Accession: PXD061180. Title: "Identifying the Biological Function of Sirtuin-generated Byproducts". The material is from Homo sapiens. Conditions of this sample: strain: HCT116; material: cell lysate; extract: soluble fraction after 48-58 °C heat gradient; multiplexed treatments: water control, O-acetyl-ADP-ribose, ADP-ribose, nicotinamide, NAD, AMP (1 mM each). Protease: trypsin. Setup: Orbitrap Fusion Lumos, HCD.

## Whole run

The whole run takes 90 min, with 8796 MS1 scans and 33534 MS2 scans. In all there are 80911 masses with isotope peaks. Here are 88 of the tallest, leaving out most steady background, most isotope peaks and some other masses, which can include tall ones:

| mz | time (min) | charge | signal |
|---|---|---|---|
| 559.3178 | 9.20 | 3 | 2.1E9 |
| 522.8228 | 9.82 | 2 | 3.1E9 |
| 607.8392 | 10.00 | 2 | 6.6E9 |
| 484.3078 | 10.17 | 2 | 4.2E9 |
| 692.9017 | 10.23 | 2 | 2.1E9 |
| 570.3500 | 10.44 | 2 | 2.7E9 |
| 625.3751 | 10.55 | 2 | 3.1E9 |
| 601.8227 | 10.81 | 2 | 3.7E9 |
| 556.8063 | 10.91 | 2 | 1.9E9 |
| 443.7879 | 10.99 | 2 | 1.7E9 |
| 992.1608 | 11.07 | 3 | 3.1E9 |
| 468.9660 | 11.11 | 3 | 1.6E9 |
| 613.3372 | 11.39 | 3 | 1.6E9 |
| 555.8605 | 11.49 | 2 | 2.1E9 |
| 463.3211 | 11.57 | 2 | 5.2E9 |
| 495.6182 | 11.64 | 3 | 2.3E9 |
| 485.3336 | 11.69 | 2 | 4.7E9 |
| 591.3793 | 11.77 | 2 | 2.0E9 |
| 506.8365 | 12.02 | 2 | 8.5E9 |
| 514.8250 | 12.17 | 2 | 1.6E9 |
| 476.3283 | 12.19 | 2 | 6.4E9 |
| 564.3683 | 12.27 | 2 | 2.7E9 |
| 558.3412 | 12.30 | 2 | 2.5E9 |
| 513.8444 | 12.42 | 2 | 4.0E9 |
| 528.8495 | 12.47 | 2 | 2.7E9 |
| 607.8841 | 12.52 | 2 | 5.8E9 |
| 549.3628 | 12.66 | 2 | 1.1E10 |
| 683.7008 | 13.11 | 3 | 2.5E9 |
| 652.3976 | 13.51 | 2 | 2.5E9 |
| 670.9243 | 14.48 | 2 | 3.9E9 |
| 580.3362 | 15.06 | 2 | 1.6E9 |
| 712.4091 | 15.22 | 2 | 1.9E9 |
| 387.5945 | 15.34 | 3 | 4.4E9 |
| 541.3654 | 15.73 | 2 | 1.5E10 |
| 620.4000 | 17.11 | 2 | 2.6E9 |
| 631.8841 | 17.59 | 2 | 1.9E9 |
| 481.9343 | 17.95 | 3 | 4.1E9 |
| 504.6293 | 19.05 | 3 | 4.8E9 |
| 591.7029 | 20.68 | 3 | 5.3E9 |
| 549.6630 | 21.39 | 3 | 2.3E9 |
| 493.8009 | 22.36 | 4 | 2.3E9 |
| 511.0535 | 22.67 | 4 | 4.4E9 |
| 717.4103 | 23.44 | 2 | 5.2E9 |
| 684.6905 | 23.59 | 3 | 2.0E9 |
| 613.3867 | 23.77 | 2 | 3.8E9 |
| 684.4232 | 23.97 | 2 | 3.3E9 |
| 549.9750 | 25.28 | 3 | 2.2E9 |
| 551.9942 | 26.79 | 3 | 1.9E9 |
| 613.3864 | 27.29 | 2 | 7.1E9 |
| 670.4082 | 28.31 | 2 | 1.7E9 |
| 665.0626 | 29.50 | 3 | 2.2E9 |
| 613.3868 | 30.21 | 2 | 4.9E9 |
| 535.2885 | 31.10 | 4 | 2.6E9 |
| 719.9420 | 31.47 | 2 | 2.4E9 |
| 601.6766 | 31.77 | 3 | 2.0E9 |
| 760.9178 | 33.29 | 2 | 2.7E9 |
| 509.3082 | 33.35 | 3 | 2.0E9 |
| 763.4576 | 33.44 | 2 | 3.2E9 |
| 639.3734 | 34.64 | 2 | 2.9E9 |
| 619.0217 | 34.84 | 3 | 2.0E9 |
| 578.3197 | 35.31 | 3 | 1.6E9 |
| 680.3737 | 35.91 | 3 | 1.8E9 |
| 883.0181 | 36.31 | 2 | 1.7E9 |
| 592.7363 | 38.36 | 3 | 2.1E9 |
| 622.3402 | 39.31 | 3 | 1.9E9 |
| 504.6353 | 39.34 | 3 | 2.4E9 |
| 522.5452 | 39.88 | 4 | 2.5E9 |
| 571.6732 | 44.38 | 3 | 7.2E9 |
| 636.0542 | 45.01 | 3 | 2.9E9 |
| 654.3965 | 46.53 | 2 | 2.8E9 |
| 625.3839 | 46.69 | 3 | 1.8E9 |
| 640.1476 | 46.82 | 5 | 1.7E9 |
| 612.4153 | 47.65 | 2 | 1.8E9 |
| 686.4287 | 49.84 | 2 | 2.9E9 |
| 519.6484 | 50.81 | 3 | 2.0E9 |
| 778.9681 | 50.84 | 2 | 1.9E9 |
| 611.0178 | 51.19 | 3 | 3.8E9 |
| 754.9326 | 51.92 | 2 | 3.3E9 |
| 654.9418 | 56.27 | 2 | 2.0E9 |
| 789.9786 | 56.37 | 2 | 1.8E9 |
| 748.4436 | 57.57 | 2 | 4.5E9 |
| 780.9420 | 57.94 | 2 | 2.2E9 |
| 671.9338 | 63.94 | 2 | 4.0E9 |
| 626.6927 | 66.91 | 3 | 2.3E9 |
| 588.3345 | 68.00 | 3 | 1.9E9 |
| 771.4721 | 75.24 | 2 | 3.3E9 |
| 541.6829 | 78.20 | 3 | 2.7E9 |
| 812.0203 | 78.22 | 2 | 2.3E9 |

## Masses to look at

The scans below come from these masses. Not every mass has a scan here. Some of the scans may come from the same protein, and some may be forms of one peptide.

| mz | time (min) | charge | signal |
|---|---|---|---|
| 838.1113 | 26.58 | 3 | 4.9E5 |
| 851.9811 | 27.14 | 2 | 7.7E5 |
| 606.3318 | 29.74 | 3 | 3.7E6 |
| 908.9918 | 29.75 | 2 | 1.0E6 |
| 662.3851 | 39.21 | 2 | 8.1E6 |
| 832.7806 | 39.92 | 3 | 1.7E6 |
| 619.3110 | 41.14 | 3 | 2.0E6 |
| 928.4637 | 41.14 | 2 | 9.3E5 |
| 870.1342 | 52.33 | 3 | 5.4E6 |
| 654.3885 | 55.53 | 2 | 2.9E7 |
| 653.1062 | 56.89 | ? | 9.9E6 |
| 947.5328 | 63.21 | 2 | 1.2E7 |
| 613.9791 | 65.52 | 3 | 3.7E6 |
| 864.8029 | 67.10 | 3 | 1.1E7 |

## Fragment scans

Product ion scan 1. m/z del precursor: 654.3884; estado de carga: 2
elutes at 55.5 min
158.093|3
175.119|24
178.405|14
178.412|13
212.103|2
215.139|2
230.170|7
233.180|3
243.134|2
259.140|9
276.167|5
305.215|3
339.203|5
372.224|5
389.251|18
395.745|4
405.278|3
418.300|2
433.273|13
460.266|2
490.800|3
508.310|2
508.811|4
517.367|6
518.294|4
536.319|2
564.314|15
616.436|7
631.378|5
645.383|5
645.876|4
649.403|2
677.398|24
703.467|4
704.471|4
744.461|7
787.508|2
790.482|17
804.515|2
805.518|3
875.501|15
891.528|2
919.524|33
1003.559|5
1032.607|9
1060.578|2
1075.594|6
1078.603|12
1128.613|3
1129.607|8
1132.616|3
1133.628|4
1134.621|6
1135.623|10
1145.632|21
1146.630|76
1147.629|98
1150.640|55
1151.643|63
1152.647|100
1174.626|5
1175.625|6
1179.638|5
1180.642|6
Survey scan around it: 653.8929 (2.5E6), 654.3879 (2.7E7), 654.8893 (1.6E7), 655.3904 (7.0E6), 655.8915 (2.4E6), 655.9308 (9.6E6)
Peptide candidates:
1. (+304.21)-QMLLELTR	very strong, 99%
Protein: Bcl-2-like protein 13 (BCL2L13, Q9BXK5)
Explained peaks: 158.093 -> y1-NH3; 175.119 -> y1; 259.140 -> y2-NH3; 276.167 -> y2; 305.215 -> whole tag; 372.224 -> y3-NH3; 389.251 -> y3; 405.278 -> a1; 433.273 -> b1; 518.294 -> y4; 536.319 -> a2; 564.314 -> b2; 631.378 -> y5; 645.383 -> precursor-H2O^2; 645.876 -> precursor-NH3^2; 649.403 -> a3; 677.398 -> b3; 744.461 -> y6; 790.482 -> b4; 875.501 -> y7; 891.528 -> a5; 919.524 -> b5; 1032.607 -> b6

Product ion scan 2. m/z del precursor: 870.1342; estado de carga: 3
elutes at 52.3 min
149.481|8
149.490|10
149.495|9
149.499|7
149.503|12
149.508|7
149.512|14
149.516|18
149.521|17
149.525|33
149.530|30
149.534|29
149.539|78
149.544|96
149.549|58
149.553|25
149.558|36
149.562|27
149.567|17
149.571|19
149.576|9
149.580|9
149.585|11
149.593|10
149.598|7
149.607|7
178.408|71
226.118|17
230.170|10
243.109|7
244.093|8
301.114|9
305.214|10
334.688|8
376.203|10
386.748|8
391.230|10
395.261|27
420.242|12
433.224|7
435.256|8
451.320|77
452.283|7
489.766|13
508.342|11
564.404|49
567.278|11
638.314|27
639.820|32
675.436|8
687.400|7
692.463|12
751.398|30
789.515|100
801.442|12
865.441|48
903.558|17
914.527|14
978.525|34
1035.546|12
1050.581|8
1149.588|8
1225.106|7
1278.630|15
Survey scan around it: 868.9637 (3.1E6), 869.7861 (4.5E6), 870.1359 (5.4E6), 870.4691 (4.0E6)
Peptide candidates:
1. (+304.21)-DM(+15.99)ALNIGNEIDAQNPQIK(+304.21)	very strong, 99%
Protein: Synaptosomal-associated protein 23 (SNAP23, O00161)
Explained peaks: 301.114 -> int GNE; 305.214 -> whole tag; 386.748 -> y4-NH3^2; 395.261 -> y4^2; 420.242 -> b1; 451.320 -> y1; 452.283 -> y5^2; 564.404 -> y2; 567.278 -> b2; 638.314 -> b3; 675.436 -> y3-NH3; 687.400 -> b4-CH4SO; 692.463 -> y3; 751.398 -> b4; 789.515 -> y4; 801.442 -> b5-CH4SO; 865.441 -> b5; 903.558 -> y5; 914.527 -> b6-CH4SO; 978.525 -> b6; 1035.546 -> b7; 1149.588 -> b8; 1278.630 -> b9

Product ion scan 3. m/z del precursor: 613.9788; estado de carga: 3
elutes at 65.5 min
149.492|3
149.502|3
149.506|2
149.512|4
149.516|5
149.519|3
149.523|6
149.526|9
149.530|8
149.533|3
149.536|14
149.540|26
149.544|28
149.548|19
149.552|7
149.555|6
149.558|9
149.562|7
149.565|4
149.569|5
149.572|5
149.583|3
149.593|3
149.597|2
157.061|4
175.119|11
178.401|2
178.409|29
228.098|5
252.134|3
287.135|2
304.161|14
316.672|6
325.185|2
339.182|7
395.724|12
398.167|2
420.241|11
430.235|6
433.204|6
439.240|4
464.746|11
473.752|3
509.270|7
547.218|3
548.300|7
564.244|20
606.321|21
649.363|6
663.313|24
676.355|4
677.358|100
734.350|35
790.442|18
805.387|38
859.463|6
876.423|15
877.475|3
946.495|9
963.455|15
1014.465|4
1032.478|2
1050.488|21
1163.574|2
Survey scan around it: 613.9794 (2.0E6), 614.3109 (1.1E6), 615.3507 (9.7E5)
Peptide candidates:
1. (+304.21)-DWALSSAAAVMEER	very strong, 99%
Protein: Centrosomal protein of 170 kDa (CEP170, Q5SW79)
Explained peaks: 175.119 -> y1; 287.135 -> y2-NH3; 304.161 -> y2; 420.241 -> b1; 433.204 -> y3; 547.218 -> y4-NH3; 564.244 -> y4; 606.321 -> b2; 649.363 -> a3; 663.313 -> y5; 677.358 -> b3; 734.350 -> y6; 790.442 -> b4; 805.387 -> y7; 859.463 -> b5-H2O; 876.423 -> y8; 877.475 -> b5; 946.495 -> b6-H2O; 963.455 -> y9; 1032.478 -> y10-H2O; 1050.488 -> y10; 1163.574 -> y11

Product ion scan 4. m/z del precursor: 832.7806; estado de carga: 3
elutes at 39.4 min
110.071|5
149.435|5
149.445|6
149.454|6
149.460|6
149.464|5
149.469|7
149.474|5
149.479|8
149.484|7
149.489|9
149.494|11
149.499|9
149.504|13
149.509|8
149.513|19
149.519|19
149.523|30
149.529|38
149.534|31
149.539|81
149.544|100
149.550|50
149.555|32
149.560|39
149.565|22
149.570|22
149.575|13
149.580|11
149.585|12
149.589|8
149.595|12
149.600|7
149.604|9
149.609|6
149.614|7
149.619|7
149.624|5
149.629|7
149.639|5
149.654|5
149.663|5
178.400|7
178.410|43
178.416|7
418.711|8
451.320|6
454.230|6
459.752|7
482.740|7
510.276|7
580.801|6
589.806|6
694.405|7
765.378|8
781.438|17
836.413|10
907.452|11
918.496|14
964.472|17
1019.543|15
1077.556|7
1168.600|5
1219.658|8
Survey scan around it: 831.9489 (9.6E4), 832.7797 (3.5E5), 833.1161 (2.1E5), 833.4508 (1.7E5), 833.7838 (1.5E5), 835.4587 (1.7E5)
Peptide candidates:
1. (+304.21)-EEMAAAGLTVTVTHSNEK(+304.21)	strong, 90%
Protein: BAG family molecular chaperone regulator 1 (BAG1, Q99933)
Explained peaks: 110.071 -> immonium H; 451.320 -> y1; 459.752 -> y5^2; 510.276 -> y6^2; 694.405 -> y3; 765.378 -> b4; 781.438 -> y4; 836.413 -> b5; 907.452 -> b6; 918.496 -> y5; 964.472 -> b7; 1019.543 -> y6; 1077.556 -> b8; 1219.658 -> y8

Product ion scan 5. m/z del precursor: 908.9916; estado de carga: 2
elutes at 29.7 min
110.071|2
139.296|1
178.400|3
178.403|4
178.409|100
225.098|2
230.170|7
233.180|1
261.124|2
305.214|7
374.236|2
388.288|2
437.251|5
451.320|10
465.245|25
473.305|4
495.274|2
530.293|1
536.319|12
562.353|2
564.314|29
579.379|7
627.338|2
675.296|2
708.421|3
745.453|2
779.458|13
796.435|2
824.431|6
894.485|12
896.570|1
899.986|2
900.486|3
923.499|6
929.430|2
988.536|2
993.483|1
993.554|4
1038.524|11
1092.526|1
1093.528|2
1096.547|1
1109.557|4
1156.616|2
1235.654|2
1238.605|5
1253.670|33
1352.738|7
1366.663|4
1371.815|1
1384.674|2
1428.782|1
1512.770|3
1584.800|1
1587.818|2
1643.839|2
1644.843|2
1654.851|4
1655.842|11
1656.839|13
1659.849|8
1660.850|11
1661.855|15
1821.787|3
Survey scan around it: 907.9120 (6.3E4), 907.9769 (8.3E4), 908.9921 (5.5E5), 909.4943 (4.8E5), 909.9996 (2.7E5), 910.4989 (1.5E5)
Peptide candidates:
1. (+304.21)-C(+57.02)VPYVDAEQK(+304.21)	very strong, 99%
Protein: Disintegrin and metalloproteinase domain-containing protein 17 (ADAM17, P78536)
Explained peaks: 261.124 -> int PY; 305.214 -> whole tag; 437.251 -> a1; 451.320 -> y1; 465.245 -> b1; 536.319 -> a2; 562.353 -> y2-NH3; 564.314 -> b2; 579.379 -> y2; 627.338 -> y8^2; 675.296 -> int PYVDAE; 708.421 -> y3; 779.458 -> y4; 796.435 -> a4; 824.431 -> b4; 894.485 -> y5; 899.986 -> precursor-H2O^2; 900.486 -> precursor-NH3^2; 923.499 -> b5; 993.554 -> y6; 1038.524 -> b6; 1109.557 -> b7; 1156.616 -> y7; 1235.654 -> y8-H2O; 1238.605 -> b8; 1253.670 -> y8; 1352.738 -> y9; 1366.663 -> b9

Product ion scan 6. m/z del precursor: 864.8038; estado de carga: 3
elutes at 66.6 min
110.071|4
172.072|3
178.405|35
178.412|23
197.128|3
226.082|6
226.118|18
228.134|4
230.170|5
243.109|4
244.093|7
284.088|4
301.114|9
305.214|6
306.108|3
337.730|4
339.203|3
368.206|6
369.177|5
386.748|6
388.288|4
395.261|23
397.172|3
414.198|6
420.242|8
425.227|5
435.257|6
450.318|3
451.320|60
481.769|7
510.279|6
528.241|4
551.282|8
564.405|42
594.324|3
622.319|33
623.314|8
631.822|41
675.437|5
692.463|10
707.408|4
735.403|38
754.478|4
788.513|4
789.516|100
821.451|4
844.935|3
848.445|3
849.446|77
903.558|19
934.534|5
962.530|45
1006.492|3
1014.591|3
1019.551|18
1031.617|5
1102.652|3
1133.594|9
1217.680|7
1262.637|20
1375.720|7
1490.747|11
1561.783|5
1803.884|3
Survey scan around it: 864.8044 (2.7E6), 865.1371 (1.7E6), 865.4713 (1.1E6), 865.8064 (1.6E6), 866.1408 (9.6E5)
Relative to scan 2, this peptide measures about 15.99 Da lighter. Recurring here: scan 2's b1, y1, y2, y3, y4, y4^2 and y5. Shifted by that mass: scan 2's b2 to 551.282, b3 to 622.319, b4 to 735.403, b5 to 849.446, b6 to 962.530.
Peptide candidates:
1. (+304.21)-DMALNIGNEIDAQNPQIK(+304.21)	very strong, 99%
Protein: Synaptosomal-associated protein 23 (SNAP23, O00161)
Explained peaks: 172.072 -> int GN; 226.082 -> int NE-H2O; 226.118 -> int PQ; 228.134 -> int LN; 243.109 -> int QN; 244.093 -> int NE; 301.114 -> int GNE; 305.214 -> whole tag; 339.203 -> int PQI; 386.748 -> y4-NH3^2; 395.261 -> y4^2; 414.198 -> int IGNE; 420.242 -> b1; 451.320 -> y1; 551.282 -> b2; 564.405 -> y2; 594.324 -> a3; 622.319 -> b3; 675.437 -> y3-NH3; 692.463 -> y3; 707.408 -> a4; 735.403 -> b4; 789.516 -> y4; 821.451 -> a5; 849.446 -> b5; 903.558 -> y5; 934.534 -> a6; 962.530 -> b6; 1014.591 -> y6-NH3; 1019.551 -> b7; 1031.617 -> y6; 1102.652 -> y7; 1133.594 -> b8; 1217.680 -> y8; 1262.637 -> b9; 1375.720 -> b10; 1490.747 -> b11; 1561.783 -> b12; 1803.884 -> b14

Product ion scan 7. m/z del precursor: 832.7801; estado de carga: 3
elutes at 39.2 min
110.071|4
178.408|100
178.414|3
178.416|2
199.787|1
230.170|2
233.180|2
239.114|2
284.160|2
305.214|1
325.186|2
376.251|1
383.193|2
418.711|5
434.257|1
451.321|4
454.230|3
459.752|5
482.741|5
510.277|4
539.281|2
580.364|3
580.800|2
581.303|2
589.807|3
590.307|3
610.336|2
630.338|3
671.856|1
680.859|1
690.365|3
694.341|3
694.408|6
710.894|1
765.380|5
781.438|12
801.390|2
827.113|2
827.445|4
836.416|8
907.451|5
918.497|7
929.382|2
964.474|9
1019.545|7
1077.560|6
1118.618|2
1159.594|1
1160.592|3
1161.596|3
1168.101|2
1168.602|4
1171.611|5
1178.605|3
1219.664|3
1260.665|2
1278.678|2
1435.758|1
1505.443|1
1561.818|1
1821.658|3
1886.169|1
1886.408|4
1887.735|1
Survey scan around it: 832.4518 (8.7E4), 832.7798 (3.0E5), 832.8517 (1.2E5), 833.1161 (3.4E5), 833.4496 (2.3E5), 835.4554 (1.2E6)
Same precursor as scan 4 and at about the same time. The peaks in common include that scan's y1, y3, y4, y5, y5^2, y6, y6^2 and y8.
Peptide candidates:
1. (+304.21)-EEMAAAGLTVTVTHSNEK(+304.21)	very strong, 99%
Protein: BAG family molecular chaperone regulator 1 (BAG1, Q99933)
Explained peaks: 110.071 -> immonium H; 305.214 -> whole tag; 434.257 -> b1; 451.321 -> y1; 459.752 -> y5^2; 510.277 -> y6^2; 580.364 -> y2; 610.336 -> y8^2; 694.341 -> b3; 694.408 -> y3; 765.380 -> b4; 781.438 -> y4; 827.113 -> precursor-NH3^3; 827.445 -> precursor-NH3^3 isotope; 836.416 -> b5; 907.451 -> b6; 918.497 -> y5; 964.474 -> b7; 1019.545 -> y6; 1077.560 -> b8; 1118.618 -> y7; 1160.592 -> b9-H2O; 1161.596 -> b9-H2O isotope; 1178.605 -> b9; 1219.664 -> y8

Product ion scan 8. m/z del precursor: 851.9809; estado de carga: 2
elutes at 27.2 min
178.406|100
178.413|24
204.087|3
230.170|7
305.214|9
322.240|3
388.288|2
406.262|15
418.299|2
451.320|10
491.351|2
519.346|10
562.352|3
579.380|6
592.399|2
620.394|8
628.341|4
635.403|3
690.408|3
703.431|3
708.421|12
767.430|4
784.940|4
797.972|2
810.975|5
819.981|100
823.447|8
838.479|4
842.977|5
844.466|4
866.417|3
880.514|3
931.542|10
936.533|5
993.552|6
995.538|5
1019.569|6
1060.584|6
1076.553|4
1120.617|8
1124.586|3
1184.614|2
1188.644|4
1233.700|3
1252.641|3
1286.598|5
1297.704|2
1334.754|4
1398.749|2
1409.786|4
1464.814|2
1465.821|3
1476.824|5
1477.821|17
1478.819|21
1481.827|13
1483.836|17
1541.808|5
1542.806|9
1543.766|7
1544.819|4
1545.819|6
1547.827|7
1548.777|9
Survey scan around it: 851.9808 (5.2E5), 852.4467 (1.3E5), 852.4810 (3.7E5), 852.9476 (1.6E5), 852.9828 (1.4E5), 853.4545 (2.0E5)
Peptide candidates:
1. (+304.21)-TITM(+15.99)LDEQK(+304.21)	very strong, 99%
Protein: Synaptosomal-associated protein 23 (SNAP23, O00161)
Explained peaks: 305.214 -> whole tag; 406.262 -> b1; 451.320 -> y1; 491.351 -> a2; 519.346 -> b2; 562.352 -> y2-NH3; 579.380 -> y2; 592.399 -> a3; 620.394 -> b3; 690.408 -> y3-H2O; 703.431 -> b4-CH4SO; 708.421 -> y3; 767.430 -> b4; 819.981 -> precursor-CH4SO^2; 823.447 -> y4; 842.977 -> precursor-H2O^2; 880.514 -> b5; 931.542 -> b6-CH4SO; 936.533 -> y5; 995.538 -> b6; 1019.569 -> y6-CH4SO; 1060.584 -> b7-CH4SO; 1120.617 -> y7-CH4SO; 1124.586 -> b7; 1184.614 -> y7; 1188.644 -> b8-CH4SO; 1233.700 -> y8-CH4SO; 1252.641 -> b8; 1297.704 -> y8

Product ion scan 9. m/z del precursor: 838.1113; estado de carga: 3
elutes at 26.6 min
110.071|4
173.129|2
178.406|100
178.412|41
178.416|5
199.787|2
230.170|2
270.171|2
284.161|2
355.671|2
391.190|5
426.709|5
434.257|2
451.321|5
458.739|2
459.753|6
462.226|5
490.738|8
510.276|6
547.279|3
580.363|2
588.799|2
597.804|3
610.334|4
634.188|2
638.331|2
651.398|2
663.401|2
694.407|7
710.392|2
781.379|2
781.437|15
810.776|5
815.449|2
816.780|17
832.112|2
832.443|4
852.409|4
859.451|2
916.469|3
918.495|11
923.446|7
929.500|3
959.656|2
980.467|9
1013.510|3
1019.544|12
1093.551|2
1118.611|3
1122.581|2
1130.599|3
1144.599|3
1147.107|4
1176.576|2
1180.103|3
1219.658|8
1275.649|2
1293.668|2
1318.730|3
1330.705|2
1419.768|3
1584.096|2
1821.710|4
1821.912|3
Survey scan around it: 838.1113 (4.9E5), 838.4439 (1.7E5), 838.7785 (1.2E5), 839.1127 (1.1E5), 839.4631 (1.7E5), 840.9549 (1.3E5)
Compared with scan 4, this peptide measures about 15.99 Da heavier. Recurring here: scan 4's y1, y3, y4, y5, y5^2, y6, y6^2 and y8. Moved by the same mass: that scan's b4 to 781.379, b5 to 852.409, b6 to 923.446, b7 to 980.467, b8 to 1093.551.
Peptide candidates:
1. (+304.21)-EEM(+15.99)AAAGLTVTVTHSNEK(+304.21)	very strong, 99%
Protein: BAG family molecular chaperone regulator 1 (BAG1, Q99933)
Explained peaks: 110.071 -> immonium H; 434.257 -> b1; 451.321 -> y1; 459.753 -> y5^2; 510.276 -> y6^2; 580.363 -> y2; 610.334 -> y8^2; 694.407 -> y3; 710.392 -> y10^2; 781.379 -> b4; 781.437 -> y4; 816.780 -> precursor-CH4SO^3; 832.112 -> precursor-H2O^3; 832.443 -> precursor-NH3^3; 852.409 -> b5; 859.451 -> b6-CH4SO; 916.469 -> b7-CH4SO; 918.495 -> y5; 923.446 -> b6; 980.467 -> b7; 1019.544 -> y6; 1093.551 -> b8; 1118.611 -> y7; 1130.599 -> b9-CH4SO; 1219.658 -> y8; 1275.649 -> b10-H2O; 1293.668 -> b10; 1318.730 -> y9; 1419.768 -> y10

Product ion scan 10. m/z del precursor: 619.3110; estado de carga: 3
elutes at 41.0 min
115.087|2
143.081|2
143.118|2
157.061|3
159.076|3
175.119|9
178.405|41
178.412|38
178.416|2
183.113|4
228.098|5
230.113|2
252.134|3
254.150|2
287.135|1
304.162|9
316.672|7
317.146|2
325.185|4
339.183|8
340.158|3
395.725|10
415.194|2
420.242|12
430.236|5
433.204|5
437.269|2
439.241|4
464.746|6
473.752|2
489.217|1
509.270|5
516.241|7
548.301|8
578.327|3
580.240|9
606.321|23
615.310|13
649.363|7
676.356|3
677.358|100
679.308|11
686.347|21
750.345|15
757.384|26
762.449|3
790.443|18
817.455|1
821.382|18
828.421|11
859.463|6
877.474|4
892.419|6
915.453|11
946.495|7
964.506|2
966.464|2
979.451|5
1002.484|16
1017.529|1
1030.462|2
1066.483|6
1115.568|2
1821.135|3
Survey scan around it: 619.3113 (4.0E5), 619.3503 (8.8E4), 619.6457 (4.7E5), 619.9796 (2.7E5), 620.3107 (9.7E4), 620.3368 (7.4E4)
Compared with scan 3, the neutral mass is about 16.00 Da heavier. Recurring here: that scan's b1, b2, b3, b4, b5, y1, y2 and y3. Shifted by that mass: scan 3's y4 to 580.240, y5 to 679.308, y6 to 750.345, y7 to 821.382, y8 to 892.419.
Peptide candidates:
1. (+304.21)-DWALSSAAAVM(+15.99)EER	very strong, 99%
Protein: Centrosomal protein of 170 kDa (CEP170, Q5SW79)
Explained peaks: 115.087 -> int AA-CO; 143.081 -> int AA; 159.076 -> int SA; 175.119 -> y1; 230.113 -> int SAA; 287.135 -> y2-NH3; 304.162 -> y2; 317.146 -> int SSAA; 340.158 -> y5^2; 415.194 -> y3-H2O; 420.242 -> b1; 433.204 -> y3; 516.241 -> y4-CH4SO; 578.327 -> a2; 580.240 -> y4; 606.321 -> b2; 615.310 -> y5-CH4SO; 649.363 -> a3; 677.358 -> b3; 679.308 -> y5; 686.347 -> y6-CH4SO; 750.345 -> y6; 757.384 -> y7-CH4SO; 762.449 -> a4; 790.443 -> b4; 821.382 -> y7; 828.421 -> y8-CH4SO; 859.463 -> b5-H2O; 877.474 -> b5; 892.419 -> y8; 915.453 -> y9-CH4SO; 946.495 -> b6-H2O; 964.506 -> b6; 979.451 -> y9; 1002.484 -> y10-CH4SO; 1017.529 -> b7-H2O; 1066.483 -> y10; 1115.568 -> y11-CH4SO

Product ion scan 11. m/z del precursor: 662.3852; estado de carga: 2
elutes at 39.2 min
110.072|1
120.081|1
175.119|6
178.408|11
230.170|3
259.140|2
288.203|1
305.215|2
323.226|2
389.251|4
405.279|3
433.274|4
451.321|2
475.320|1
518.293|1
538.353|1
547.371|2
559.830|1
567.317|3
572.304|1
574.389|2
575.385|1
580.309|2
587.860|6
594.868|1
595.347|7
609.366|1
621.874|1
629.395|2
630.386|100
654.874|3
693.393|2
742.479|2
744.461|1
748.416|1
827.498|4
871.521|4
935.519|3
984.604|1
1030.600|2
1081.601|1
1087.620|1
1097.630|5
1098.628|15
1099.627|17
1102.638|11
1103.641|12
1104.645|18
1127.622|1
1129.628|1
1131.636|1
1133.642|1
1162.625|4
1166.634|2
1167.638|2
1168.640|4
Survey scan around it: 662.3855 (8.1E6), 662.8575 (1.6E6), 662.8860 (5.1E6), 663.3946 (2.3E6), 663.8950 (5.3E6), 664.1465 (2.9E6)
Compared with scan 1, this peptide measures about 15.99 Da heavier. Shared peaks include scan 1's b1, y1, y3, y4 and y6. Shifted by that mass: scan 1's b2 to 580.309, b3 to 693.393, b5 to 935.519.
Peptide candidates:
1. (+304.21)-QM(+15.99)LLELTR	strong, 90%
Protein: Bcl-2-like protein 13 (BCL2L13, Q9BXK5)
Explained peaks: 175.119 -> y1; 259.140 -> y2-NH3; 305.215 -> whole tag; 389.251 -> y3; 405.279 -> a1; 433.274 -> b1; 518.293 -> y4; 580.309 -> b2; 629.395 -> b3-CH4SO; 630.386 -> precursor-CH4SO^2; 693.393 -> b3; 742.479 -> b4-CH4SO; 744.461 -> y6; 827.498 -> y7-CH4SO; 871.521 -> b5-CH4SO; 935.519 -> b5; 984.604 -> b6-CH4SO; 1030.600 -> b6-H2O; 1131.636 -> b7-H2O

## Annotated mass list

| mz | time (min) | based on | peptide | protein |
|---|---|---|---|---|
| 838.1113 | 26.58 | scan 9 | (+304.21)-EEM(+15.99)AAAGLTVTVTHSNEK(+304.21) | BAG1 |
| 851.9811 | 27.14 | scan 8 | (+304.21)-TITM(+15.99)LDEQK(+304.21) | SNAP23 |
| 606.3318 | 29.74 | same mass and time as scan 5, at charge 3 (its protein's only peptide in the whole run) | (+304.21)-C(+57.02)VPYVDAEQK(+304.21) | ADAM17 (rests on one peptide) |
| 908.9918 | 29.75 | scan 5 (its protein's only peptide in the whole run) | (+304.21)-C(+57.02)VPYVDAEQK(+304.21) | ADAM17 (rests on one peptide) |
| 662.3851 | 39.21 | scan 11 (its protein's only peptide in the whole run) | (+304.21)-QM(+15.99)LLELTR | BCL2L13 (rests on one peptide) |
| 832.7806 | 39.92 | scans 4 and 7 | (+304.21)-EEMAAAGLTVTVTHSNEK(+304.21) | BAG1 |
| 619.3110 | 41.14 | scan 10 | (+304.21)-DWALSSAAAVM(+15.99)EER | CEP170 |
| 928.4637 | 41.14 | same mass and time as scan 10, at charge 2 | (+304.21)-DWALSSAAAVM(+15.99)EER | CEP170 |
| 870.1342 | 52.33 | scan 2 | (+304.21)-DM(+15.99)ALNIGNEIDAQNPQIK(+304.21) | SNAP23 |
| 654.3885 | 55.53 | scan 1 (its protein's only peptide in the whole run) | (+304.21)-QMLLELTR | BCL2L13 (rests on one peptide) |
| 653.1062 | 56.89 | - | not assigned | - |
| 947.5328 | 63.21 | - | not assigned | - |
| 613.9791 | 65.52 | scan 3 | (+304.21)-DWALSSAAAVMEER | CEP170 |
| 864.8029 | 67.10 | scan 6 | (+304.21)-DMALNIGNEIDAQNPQIK(+304.21) | SNAP23 |

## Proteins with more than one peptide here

- Scans 2, 6 and 8: 2 peptides of Synaptosomal-associated protein 23 (SNAP23, O00161). These scans cover residues 41-49 and 168-185 of its 211 residues.